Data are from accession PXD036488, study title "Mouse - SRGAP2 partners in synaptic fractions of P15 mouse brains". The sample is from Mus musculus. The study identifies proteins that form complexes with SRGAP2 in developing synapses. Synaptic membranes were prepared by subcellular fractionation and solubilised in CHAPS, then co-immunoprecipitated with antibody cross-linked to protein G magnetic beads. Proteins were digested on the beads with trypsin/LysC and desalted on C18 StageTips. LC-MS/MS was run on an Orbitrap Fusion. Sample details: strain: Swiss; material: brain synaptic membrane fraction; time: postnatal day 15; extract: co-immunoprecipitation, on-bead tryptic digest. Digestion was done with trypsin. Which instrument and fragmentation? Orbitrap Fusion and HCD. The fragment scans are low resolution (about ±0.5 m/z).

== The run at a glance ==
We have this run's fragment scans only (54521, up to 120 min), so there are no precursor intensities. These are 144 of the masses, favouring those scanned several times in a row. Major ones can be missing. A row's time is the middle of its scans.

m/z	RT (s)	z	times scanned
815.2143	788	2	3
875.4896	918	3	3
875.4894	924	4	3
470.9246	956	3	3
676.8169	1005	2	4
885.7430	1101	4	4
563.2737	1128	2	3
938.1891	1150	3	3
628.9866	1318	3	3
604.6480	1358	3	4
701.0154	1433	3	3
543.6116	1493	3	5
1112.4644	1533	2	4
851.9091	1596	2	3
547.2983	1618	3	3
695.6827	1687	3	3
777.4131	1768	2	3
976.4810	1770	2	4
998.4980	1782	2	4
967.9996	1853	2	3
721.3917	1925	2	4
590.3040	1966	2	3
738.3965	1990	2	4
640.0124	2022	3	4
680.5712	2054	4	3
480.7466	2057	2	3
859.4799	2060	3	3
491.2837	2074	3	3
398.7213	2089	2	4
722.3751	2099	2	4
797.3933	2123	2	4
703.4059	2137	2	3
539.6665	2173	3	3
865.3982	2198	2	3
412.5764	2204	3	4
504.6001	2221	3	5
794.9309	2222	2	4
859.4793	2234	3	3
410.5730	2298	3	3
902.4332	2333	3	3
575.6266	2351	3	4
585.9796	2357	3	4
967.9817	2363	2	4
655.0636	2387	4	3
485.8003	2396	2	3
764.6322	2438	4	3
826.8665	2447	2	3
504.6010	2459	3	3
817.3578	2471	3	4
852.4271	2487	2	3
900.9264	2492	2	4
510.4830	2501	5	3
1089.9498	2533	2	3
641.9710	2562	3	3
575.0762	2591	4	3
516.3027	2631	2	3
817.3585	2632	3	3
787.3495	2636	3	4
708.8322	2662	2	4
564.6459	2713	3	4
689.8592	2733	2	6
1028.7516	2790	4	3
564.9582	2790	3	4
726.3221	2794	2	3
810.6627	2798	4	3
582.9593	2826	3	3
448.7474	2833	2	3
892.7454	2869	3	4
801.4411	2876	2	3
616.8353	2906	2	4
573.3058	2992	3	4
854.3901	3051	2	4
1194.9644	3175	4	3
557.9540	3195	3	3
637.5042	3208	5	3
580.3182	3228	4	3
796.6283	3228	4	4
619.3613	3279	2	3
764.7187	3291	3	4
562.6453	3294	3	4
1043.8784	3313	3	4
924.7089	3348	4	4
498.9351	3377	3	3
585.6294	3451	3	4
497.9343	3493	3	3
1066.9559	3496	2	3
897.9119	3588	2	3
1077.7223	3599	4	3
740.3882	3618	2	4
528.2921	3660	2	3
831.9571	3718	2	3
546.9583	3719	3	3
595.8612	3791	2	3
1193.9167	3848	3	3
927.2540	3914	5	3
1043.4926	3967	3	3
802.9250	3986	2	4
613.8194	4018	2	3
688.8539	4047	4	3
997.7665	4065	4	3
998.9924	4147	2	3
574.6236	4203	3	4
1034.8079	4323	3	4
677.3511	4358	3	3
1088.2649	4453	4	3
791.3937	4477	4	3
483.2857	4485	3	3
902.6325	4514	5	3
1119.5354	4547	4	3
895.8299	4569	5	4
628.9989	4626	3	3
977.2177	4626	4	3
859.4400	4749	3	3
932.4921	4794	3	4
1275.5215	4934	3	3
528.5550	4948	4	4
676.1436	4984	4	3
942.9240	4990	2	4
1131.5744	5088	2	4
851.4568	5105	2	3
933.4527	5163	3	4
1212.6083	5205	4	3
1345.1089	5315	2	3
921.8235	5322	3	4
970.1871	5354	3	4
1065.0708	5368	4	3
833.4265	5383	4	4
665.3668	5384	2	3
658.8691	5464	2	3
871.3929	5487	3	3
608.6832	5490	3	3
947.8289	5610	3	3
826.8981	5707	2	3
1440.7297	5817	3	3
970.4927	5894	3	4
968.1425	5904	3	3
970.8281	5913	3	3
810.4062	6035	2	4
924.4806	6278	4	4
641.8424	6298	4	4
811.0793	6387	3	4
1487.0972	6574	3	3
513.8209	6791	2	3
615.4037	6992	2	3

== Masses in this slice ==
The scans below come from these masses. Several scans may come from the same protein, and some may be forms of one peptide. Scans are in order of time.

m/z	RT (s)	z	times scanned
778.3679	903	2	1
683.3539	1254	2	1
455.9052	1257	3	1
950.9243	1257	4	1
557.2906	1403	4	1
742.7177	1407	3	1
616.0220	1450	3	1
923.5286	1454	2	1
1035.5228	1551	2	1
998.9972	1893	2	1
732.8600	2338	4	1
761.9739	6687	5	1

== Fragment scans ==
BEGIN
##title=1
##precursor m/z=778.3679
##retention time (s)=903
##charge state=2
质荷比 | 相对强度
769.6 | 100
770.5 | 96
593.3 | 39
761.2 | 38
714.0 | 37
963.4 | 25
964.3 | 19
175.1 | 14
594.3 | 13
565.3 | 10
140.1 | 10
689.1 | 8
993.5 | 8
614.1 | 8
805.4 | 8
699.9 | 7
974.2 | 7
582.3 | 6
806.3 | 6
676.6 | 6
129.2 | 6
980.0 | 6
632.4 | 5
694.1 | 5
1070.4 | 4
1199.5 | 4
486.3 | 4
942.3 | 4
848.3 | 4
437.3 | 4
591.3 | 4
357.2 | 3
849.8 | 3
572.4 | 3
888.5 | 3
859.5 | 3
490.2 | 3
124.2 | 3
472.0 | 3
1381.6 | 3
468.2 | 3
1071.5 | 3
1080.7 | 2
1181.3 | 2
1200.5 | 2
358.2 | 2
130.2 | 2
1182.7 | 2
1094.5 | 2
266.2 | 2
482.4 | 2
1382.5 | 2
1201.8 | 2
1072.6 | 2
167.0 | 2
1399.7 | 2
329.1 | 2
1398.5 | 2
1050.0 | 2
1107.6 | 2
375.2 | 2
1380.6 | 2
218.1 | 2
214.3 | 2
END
Peak labels: y1 = 175.1, a3 = 329.1, y3 = 375.2, b4-H2O = 468.2, b4 = 486.3, y5 = 593.3, y5 13C = 594.3, b5 = 614.1, y12 2+ = 714.0, precursor-H2O 2+ = 769.6, y7 = 805.4, b7 = 848.3, y8 = 942.3, b8 = 963.4, b8 13C = 964.3, y9 = 1070.4, y9 13C = 1071.5, b9 = 1094.5, y10 = 1199.5, y10 13C = 1200.5, b12 = 1381.6, b12 13C = 1382.5
Top hit: EAREQHPDMSVTR, probability 0.99
From: Band 4.1-like protein 2 (Epb41l2, O70318)

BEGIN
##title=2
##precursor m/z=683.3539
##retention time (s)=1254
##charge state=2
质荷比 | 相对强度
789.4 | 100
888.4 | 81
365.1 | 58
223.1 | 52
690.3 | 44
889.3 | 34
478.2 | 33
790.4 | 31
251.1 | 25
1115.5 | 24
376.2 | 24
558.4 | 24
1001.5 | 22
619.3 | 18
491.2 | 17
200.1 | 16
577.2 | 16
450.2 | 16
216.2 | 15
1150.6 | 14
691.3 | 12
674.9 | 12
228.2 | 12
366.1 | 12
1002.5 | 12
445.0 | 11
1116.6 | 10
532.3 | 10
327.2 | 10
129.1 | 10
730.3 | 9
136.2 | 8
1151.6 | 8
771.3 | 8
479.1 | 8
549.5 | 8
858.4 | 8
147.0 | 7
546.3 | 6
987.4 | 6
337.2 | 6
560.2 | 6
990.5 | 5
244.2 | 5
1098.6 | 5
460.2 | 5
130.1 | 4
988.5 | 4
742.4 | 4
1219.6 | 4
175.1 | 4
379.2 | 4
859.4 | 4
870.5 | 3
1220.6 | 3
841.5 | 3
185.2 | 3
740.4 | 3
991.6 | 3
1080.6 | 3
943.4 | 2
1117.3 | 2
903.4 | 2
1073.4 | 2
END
Peak labels: y1-H2O = 129.1, Y immonium = 136.2, y1 = 147.0, a2 = 223.1, y2-H2O = 244.2, b2 = 251.1, a3 = 337.2, b3 = 365.1, b3 13C = 366.1, y4 = 376.2, y9 2+ = 445.0, a4 = 450.2, b4-H2O = 460.2, b4 = 478.2, b4 13C = 479.1, y5 = 491.2, y11 2+ = 558.4, b5-NH3 = 560.2, b5 = 577.2, y6 = 619.3, y7 = 690.3, y7 13C = 691.3, b7-NH3 = 730.3, y8-H2O = 771.3, y8 = 789.4, y8 13C = 790.4, b8-NH3 = 858.4, b8-NH3 13C = 859.4, y9-H2O = 870.5, y9 = 888.4, y9 13C = 889.3, b9 = 990.5, b9 13C = 991.6, y10 = 1001.5, y10 13C = 1002.5, y11 = 1115.5, y11 13C = 1116.6, b12 = 1219.6, b12 13C = 1220.6
Top hit: SYNLVVAKDGGDK, probability 0.99
From: Band 4.1-like protein 2 (Epb41l2, O70318)

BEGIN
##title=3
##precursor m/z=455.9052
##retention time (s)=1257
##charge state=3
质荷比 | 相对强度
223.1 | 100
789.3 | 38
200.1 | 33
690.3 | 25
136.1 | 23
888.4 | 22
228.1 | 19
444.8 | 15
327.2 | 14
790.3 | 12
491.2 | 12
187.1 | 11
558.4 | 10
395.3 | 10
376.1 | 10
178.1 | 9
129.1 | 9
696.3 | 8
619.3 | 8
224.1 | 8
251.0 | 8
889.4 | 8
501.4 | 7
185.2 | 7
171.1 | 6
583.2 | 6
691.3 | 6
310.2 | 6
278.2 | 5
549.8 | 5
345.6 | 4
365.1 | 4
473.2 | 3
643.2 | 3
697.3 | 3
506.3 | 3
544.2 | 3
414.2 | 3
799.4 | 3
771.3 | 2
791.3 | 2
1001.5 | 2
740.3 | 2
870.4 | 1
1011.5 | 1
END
Same neutral mass as scan 2, in a different charge state and at about the same time. Recurring here: scan 2's y5, y6, y7, y8, y9, y9 2+, y10 and y11 2+.
Peak labels: y1-H2O = 129.1, Y immonium = 136.1, a2 = 223.1, b2 = 251.0, y6 2+ = 310.2, y7 2+ = 345.6, b3 = 365.1, y4 = 376.1, y8 2+ = 395.3, y9 2+ = 444.8, y5-H2O = 473.2, y5 = 491.2, y10 2+ = 501.4, y11 2+ = 558.4, y6 = 619.3, y7 = 690.3, y7 13C = 691.3, y8-H2O = 771.3, y8 = 789.3, y8 13C = 790.3, y9 = 888.4, y9 13C = 889.4, y10 = 1001.5
Top hit: SYNLVVAKDGGDK, probability 0.99
From: Band 4.1-like protein 2 (Epb41l2, O70318)

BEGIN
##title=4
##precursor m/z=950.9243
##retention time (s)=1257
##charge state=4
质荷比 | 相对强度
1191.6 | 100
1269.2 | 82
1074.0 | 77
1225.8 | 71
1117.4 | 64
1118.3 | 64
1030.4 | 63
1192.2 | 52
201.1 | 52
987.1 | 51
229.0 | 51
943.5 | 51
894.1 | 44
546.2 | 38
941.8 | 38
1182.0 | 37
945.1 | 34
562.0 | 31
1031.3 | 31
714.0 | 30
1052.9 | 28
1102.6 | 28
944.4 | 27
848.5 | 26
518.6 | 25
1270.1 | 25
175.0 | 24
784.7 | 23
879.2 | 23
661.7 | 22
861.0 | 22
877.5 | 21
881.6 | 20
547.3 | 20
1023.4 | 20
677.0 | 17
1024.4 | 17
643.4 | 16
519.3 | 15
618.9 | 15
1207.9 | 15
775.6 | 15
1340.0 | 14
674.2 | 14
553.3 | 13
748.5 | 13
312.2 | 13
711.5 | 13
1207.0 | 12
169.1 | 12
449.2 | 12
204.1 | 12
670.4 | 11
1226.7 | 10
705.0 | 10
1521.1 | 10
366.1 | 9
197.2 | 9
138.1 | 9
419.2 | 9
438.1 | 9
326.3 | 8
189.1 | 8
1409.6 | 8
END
Peak labels: y1 = 175.0, a2 = 201.1, b2 = 229.0, y2 = 312.2, b3 = 326.3, y6 2+ = 419.2, y3 = 449.2, y4 = 546.2, y9 2+ = 562.0, y5 = 674.2, y12 2+ = 748.5, b15 2+ = 784.7, a8 = 848.5, b26 3+ = 894.1, y16 2+ = 943.5, y17 2+ = 987.1, y8 = 1023.4, y18 2+ = 1030.4, y19 2+ = 1074.0, y30 3+ = 1102.6, y20 2+ = 1117.4, y21 2+ = 1182.0, y33 3+ = 1191.6, y22 2+ = 1225.8, y23 2+ = 1269.2, b26 2+ = 1340.0, y28 2+ = 1521.1
Top hit: VEPVAHKDSTSLSSESSSSSSESEEDVGEYQPHHR, probability 0.99
From: Band 4.1-like protein 2 (Epb41l2, O70318)

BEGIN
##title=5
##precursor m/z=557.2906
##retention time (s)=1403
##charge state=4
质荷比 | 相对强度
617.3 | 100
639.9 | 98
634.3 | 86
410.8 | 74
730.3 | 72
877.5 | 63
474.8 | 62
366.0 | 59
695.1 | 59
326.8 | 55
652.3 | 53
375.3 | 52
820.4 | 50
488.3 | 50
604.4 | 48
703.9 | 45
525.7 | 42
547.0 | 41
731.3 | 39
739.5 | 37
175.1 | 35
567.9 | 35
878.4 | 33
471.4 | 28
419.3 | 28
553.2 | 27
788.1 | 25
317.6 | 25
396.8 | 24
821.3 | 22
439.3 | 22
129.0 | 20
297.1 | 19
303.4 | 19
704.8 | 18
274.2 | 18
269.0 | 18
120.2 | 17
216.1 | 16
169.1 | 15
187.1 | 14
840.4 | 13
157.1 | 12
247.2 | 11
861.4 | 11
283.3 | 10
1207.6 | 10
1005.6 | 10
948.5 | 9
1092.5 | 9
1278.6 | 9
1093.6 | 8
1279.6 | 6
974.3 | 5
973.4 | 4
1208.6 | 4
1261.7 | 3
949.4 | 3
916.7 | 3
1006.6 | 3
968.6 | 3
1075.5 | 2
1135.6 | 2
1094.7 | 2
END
Peak labels: y1-H2O = 157.1, y1 = 175.1, b5 2+ = 283.3, b6 2+ = 326.8, b7 2+ = 375.3, b8 2+ = 410.8, y7 2+ = 439.3, b9 2+ = 474.8, y4 = 488.3, y14 3+ = 525.7, y9 2+ = 547.0, b11 2+ = 567.9, y10 2+ = 604.4, y5 = 617.3, b6-H2O = 634.3, y11 2+ = 639.9, b6 = 652.3, y12 2+ = 703.9, y6 = 730.3, y6 13C = 731.3, y13 2+ = 739.5, y14 2+ = 788.1, b8 = 820.4, b8 13C = 821.3, y7 = 877.5, y7 13C = 878.4, y17 2+ = 916.7, b9 = 948.5, b9 13C = 949.4, y8 = 1005.6, y8 13C = 1006.6, y9-NH3 = 1075.5, y9 = 1092.5, y9 13C = 1093.6, y10 = 1207.6, y10 13C = 1208.6, y11-NH3 = 1261.7, y11 = 1278.6, y11 13C = 1279.6
Top hit: THRGLSPAQADSQFLENAKR, probability 0.99
From: Band 4.1-like protein 2 (Epb41l2, O70318)

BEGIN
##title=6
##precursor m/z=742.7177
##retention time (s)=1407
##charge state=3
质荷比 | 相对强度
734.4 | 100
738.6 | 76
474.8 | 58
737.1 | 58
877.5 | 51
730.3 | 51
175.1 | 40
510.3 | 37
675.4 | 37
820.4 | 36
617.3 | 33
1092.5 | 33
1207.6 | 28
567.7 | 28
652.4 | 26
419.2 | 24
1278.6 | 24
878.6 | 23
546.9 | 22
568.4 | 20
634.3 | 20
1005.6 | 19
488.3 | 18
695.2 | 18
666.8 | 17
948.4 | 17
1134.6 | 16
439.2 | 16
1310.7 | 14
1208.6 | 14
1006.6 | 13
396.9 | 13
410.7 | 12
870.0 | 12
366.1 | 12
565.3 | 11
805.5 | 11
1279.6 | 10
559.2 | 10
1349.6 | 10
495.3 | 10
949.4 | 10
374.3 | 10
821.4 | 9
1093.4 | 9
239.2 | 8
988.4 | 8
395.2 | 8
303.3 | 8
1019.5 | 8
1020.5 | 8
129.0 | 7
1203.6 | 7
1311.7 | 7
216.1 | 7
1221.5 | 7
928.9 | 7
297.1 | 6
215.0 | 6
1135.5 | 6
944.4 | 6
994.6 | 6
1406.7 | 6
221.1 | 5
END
The same neutral mass as scan 5, at another charge and at about the same time. Recurring here: that scan's y6, y7, y7 2+, y8, y9, y9 2+, y10 and y11.
Peak labels: y1 = 175.1, b2-H2O = 221.1, b2 = 239.2, y2 = 303.3, y3 = 374.3, b3 = 395.2, b8 2+ = 410.7, y7 2+ = 439.2, b9 2+ = 474.8, y4 = 488.3, b10 2+ = 510.3, y9 2+ = 546.9, b11-NH3 2+ or b11-H2O 2+ = 559.2, b5 = 565.3, b11 2+ = 567.7, y5 = 617.3, b6-H2O = 634.3, b6 = 652.4, b13-NH3 2+ or b13-H2O 2+ = 666.8, b13 2+ = 675.4, y6 = 730.3, b15 2+ = 805.5, b8 = 820.4, b8 13C = 821.4, b16 2+ = 870.0, y7 = 877.5, y7 13C = 878.6, b9 = 948.4, b9 13C = 949.4, y18 2+ = 994.6, y8 = 1005.6, y8 13C = 1006.6, b10 = 1019.5, y9 = 1092.5, y9 13C = 1093.4, b11 = 1134.6, b11 13C = 1135.5, b12-H2O = 1203.6, y10 = 1207.6, y10 13C = 1208.6, b12 = 1221.5, y11 = 1278.6, y11 13C = 1279.6, b13 = 1349.6, y12 = 1406.7
Top hit: THRGLSPAQADSQFLENAKR, probability 0.99
From: Band 4.1-like protein 2 (Epb41l2, O70318)

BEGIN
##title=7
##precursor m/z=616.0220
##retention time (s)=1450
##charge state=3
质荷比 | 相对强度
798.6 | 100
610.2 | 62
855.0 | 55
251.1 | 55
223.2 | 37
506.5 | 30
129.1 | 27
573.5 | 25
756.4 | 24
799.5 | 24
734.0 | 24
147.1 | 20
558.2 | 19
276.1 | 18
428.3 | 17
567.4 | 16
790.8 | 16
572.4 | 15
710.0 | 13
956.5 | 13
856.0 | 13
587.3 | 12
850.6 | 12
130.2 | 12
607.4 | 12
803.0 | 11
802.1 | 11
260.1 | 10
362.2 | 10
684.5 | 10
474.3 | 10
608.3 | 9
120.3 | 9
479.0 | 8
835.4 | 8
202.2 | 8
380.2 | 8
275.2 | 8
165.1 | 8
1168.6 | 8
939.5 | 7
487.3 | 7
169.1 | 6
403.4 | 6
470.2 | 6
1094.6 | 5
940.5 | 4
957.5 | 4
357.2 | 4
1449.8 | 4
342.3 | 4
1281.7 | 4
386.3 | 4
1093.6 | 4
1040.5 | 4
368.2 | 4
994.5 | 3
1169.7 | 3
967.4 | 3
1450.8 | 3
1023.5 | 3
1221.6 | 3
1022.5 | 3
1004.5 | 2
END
Peak labels: y1-H2O = 129.1, y1 = 147.1, a2 = 223.2, b2 = 251.1, y2 = 260.1, b3-H2O = 362.2, b3 = 380.2, y4 = 428.3, y9 2+ = 506.5, b15 3+ = 567.4, b5 = 607.4, y12 2+ = 684.5, b12 2+ = 710.0, y13 2+ = 734.0, y7 = 756.4, y14 2+ = 798.6, b7 = 835.4, b15 2+ = 850.6, y15 2+ = 855.0
Top hit: HLEVQVEVREAKPALK, probability 0.99
From: Band 4.1-like protein 2 (Epb41l2, O70318)

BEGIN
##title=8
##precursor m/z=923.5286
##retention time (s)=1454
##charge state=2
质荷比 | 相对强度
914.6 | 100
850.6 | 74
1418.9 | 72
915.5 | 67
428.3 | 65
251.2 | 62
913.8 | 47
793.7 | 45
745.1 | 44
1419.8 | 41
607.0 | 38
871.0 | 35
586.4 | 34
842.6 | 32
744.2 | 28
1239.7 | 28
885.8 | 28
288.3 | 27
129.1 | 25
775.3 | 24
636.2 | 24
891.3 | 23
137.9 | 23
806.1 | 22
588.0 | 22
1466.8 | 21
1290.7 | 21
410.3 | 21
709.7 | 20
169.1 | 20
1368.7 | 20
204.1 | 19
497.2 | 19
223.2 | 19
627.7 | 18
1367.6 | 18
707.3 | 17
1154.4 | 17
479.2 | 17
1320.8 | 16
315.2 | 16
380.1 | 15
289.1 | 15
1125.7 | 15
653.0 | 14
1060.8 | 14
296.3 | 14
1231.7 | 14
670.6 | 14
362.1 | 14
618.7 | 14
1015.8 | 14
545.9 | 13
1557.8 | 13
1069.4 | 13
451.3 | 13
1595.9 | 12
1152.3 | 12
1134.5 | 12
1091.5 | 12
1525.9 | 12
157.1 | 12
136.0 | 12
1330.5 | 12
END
The same neutral mass as scan 7, in a different charge state and at about the same time. Recurring here: that scan's b2, b3, b15 2+ and y4.
Peak labels: y1-H2O = 129.1, a2 = 223.2, b2 = 251.2, b3-H2O = 362.1, b3 = 380.1, y4-H2O = 410.3, y4 = 428.3, a4 = 451.3, b4 = 479.2, b9 2+ = 545.9, b15 2+ = 850.6, precursor-H2O 2+ = 914.6, y11 = 1239.7, b11 = 1290.7, y12 = 1367.6, b12 = 1418.9, b12 13C = 1419.8, y13 = 1466.8, y14 = 1595.9
Top hit: HLEVQVEVREAKPALK, probability 0.99
From: Band 4.1-like protein 2 (Epb41l2, O70318)

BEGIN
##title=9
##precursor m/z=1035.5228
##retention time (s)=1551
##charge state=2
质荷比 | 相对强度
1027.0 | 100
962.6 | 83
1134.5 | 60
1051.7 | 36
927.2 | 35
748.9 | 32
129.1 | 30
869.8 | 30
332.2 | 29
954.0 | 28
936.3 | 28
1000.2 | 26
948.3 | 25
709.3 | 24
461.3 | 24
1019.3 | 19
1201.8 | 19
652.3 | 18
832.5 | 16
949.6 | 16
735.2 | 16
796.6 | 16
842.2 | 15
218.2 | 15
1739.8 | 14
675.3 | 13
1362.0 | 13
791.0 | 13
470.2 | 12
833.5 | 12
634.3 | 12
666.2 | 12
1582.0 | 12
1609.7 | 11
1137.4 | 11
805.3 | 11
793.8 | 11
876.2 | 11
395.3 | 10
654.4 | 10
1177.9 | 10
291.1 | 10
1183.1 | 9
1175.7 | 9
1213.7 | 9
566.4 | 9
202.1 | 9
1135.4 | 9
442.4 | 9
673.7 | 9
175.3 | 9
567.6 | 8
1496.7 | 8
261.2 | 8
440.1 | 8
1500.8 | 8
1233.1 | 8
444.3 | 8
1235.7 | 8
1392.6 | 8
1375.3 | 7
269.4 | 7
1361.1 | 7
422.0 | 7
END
Relative to scan 6, the neutral mass is about 156.10 Da lighter. The peaks in common include scan 6's b3, b6, b9, b10, b11, b13 2+, b15 2+ and b16 2+. Moved by the same mass: scan 6's y3 to 218.2 (y2 here), y4 to 332.2 (y3 here), y5 to 461.3 (y4 here), y9 to 936.3 (y8 here), y10 to 1051.7 (y9 here).
Peak labels: y1-H2O = 129.1, y2 = 218.2, y3 = 332.2, b3 = 395.3, y4-NH3 = 444.3, y4 = 461.3, b6-H2O = 634.3, b6 = 652.3, b13 2+ = 675.3, b14 2+ = 748.9, b15 2+ = 805.3, b16 2+ = 869.8, b17 2+ = 927.2, y8 = 936.3, b9 = 948.3, b18 2+ = 962.6, b10 = 1019.3, y9 = 1051.7, b11 = 1134.5, b11 13C = 1135.4, b14 = 1496.7, b15 = 1609.7
Top hit: THRGLSPAQADSQFLENAK, probability 0.99
From: Band 4.1-like protein 2 (Epb41l2, O70318)

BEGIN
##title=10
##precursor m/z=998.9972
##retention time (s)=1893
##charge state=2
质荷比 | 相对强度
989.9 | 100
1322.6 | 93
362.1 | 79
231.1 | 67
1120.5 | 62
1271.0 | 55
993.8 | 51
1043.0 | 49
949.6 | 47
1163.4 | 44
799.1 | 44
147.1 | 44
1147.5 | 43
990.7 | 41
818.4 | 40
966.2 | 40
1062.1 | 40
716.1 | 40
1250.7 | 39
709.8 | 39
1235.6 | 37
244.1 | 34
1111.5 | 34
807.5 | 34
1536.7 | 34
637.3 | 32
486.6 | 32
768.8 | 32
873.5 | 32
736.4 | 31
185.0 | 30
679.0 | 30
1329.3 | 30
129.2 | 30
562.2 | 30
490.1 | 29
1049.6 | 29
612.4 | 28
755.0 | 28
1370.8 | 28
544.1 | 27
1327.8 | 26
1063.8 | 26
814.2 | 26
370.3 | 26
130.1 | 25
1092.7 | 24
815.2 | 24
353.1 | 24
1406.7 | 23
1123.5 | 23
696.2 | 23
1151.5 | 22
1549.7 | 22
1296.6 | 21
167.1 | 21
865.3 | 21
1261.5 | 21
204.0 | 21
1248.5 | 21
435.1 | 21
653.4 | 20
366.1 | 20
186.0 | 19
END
Peak labels: y1 = 147.1, b2 = 231.1, b3 = 362.1, b5-H2O = 544.1, b5 = 562.2, y14 2+ = 768.8, y15 2+ = 818.4, precursor-H2O 2+ = 989.9, y9 = 1049.6, y10 = 1120.5, b11 = 1163.4, y11 = 1235.6, y12 = 1322.6, y14 = 1536.7, b14 = 1549.7
Top hit: TEMVTISDASQRTEISTK, probability 0.99
From: Band 4.1-like protein 2 (Epb41l2, O70318)

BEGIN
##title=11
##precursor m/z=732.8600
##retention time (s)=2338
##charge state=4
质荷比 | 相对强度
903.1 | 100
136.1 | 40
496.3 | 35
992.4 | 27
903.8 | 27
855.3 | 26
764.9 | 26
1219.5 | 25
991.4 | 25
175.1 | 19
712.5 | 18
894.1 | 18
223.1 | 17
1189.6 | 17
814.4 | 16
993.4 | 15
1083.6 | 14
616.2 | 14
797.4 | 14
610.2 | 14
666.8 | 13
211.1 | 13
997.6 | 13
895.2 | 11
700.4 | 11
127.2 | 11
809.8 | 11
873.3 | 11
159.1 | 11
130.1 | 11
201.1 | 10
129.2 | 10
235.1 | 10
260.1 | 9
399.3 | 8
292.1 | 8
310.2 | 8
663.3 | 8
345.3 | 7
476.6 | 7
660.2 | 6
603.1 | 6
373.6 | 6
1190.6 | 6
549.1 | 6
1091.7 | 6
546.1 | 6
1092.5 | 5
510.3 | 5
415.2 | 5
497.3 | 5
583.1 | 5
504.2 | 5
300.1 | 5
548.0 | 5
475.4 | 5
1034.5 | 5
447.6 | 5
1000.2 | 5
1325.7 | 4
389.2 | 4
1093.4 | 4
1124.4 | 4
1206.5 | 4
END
Peak labels: Y immonium = 136.1, y1 = 175.1, a2 = 223.1, b7 2+ = 373.6, y6 2+ = 399.3, y7 2+ = 447.6, y8 2+ = 496.3, b6-NH3 = 616.2, y5 = 700.4, y12 2+ = 712.5, y6 = 797.4, y16 2+ = 903.1, y8 = 991.4, b10 = 1124.4, y10 = 1189.6, y10 13C = 1190.6
Top hit: YSPNNGLSYQPNGLPHPTPPPPQHYR, probability 0.90
From: Protein CBFA2T1 (Runx1t1, Q61909)

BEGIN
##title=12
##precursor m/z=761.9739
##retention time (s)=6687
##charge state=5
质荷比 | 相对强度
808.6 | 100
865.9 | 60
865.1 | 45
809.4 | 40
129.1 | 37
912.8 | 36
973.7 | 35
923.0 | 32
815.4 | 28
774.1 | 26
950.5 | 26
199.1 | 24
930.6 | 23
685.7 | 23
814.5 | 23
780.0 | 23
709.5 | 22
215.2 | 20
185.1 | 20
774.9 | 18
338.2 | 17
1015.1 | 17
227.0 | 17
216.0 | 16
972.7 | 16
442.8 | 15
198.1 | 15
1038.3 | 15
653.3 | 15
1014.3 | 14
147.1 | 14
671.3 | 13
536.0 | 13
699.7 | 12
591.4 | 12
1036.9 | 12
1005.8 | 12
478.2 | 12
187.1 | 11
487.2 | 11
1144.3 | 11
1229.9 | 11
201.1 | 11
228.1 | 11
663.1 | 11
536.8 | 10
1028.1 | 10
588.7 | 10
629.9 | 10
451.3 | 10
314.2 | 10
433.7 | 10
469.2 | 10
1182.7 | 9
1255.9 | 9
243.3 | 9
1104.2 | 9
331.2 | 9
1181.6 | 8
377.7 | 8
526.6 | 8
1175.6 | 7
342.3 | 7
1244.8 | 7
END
Peak labels: none
Top hit: none found

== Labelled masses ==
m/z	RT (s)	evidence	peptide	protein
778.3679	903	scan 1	EAREQHPDMSVTR	Epb41l2
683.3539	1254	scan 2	SYNLVVAKDGGDK	Epb41l2
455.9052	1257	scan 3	SYNLVVAKDGGDK	Epb41l2
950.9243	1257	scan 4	VEPVAHKDSTSLSSESSSSSSESEEDVGEYQPHHR	Epb41l2
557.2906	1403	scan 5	THRGLSPAQADSQFLENAKR	Epb41l2
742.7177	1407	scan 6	THRGLSPAQADSQFLENAKR	Epb41l2
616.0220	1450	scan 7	HLEVQVEVREAKPALK	Epb41l2
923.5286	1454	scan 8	HLEVQVEVREAKPALK	Epb41l2
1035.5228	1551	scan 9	THRGLSPAQADSQFLENAK	Epb41l2
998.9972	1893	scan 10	TEMVTISDASQRTEISTK	Epb41l2
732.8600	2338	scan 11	YSPNNGLSYQPNGLPHPTPPPPQHYR	Runx1t1
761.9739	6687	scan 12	unknown	-

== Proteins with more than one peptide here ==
- Scans 1, 2, 3, 4, 5, 6, 7, 8, 9 and 10: 7 peptides of Band 4.1-like protein 2 (Epb41l2, O70318). These scans cover residues 86-98, 136-151, 374-393, 709-743, 858-875 and 961-973 of its 988 residues.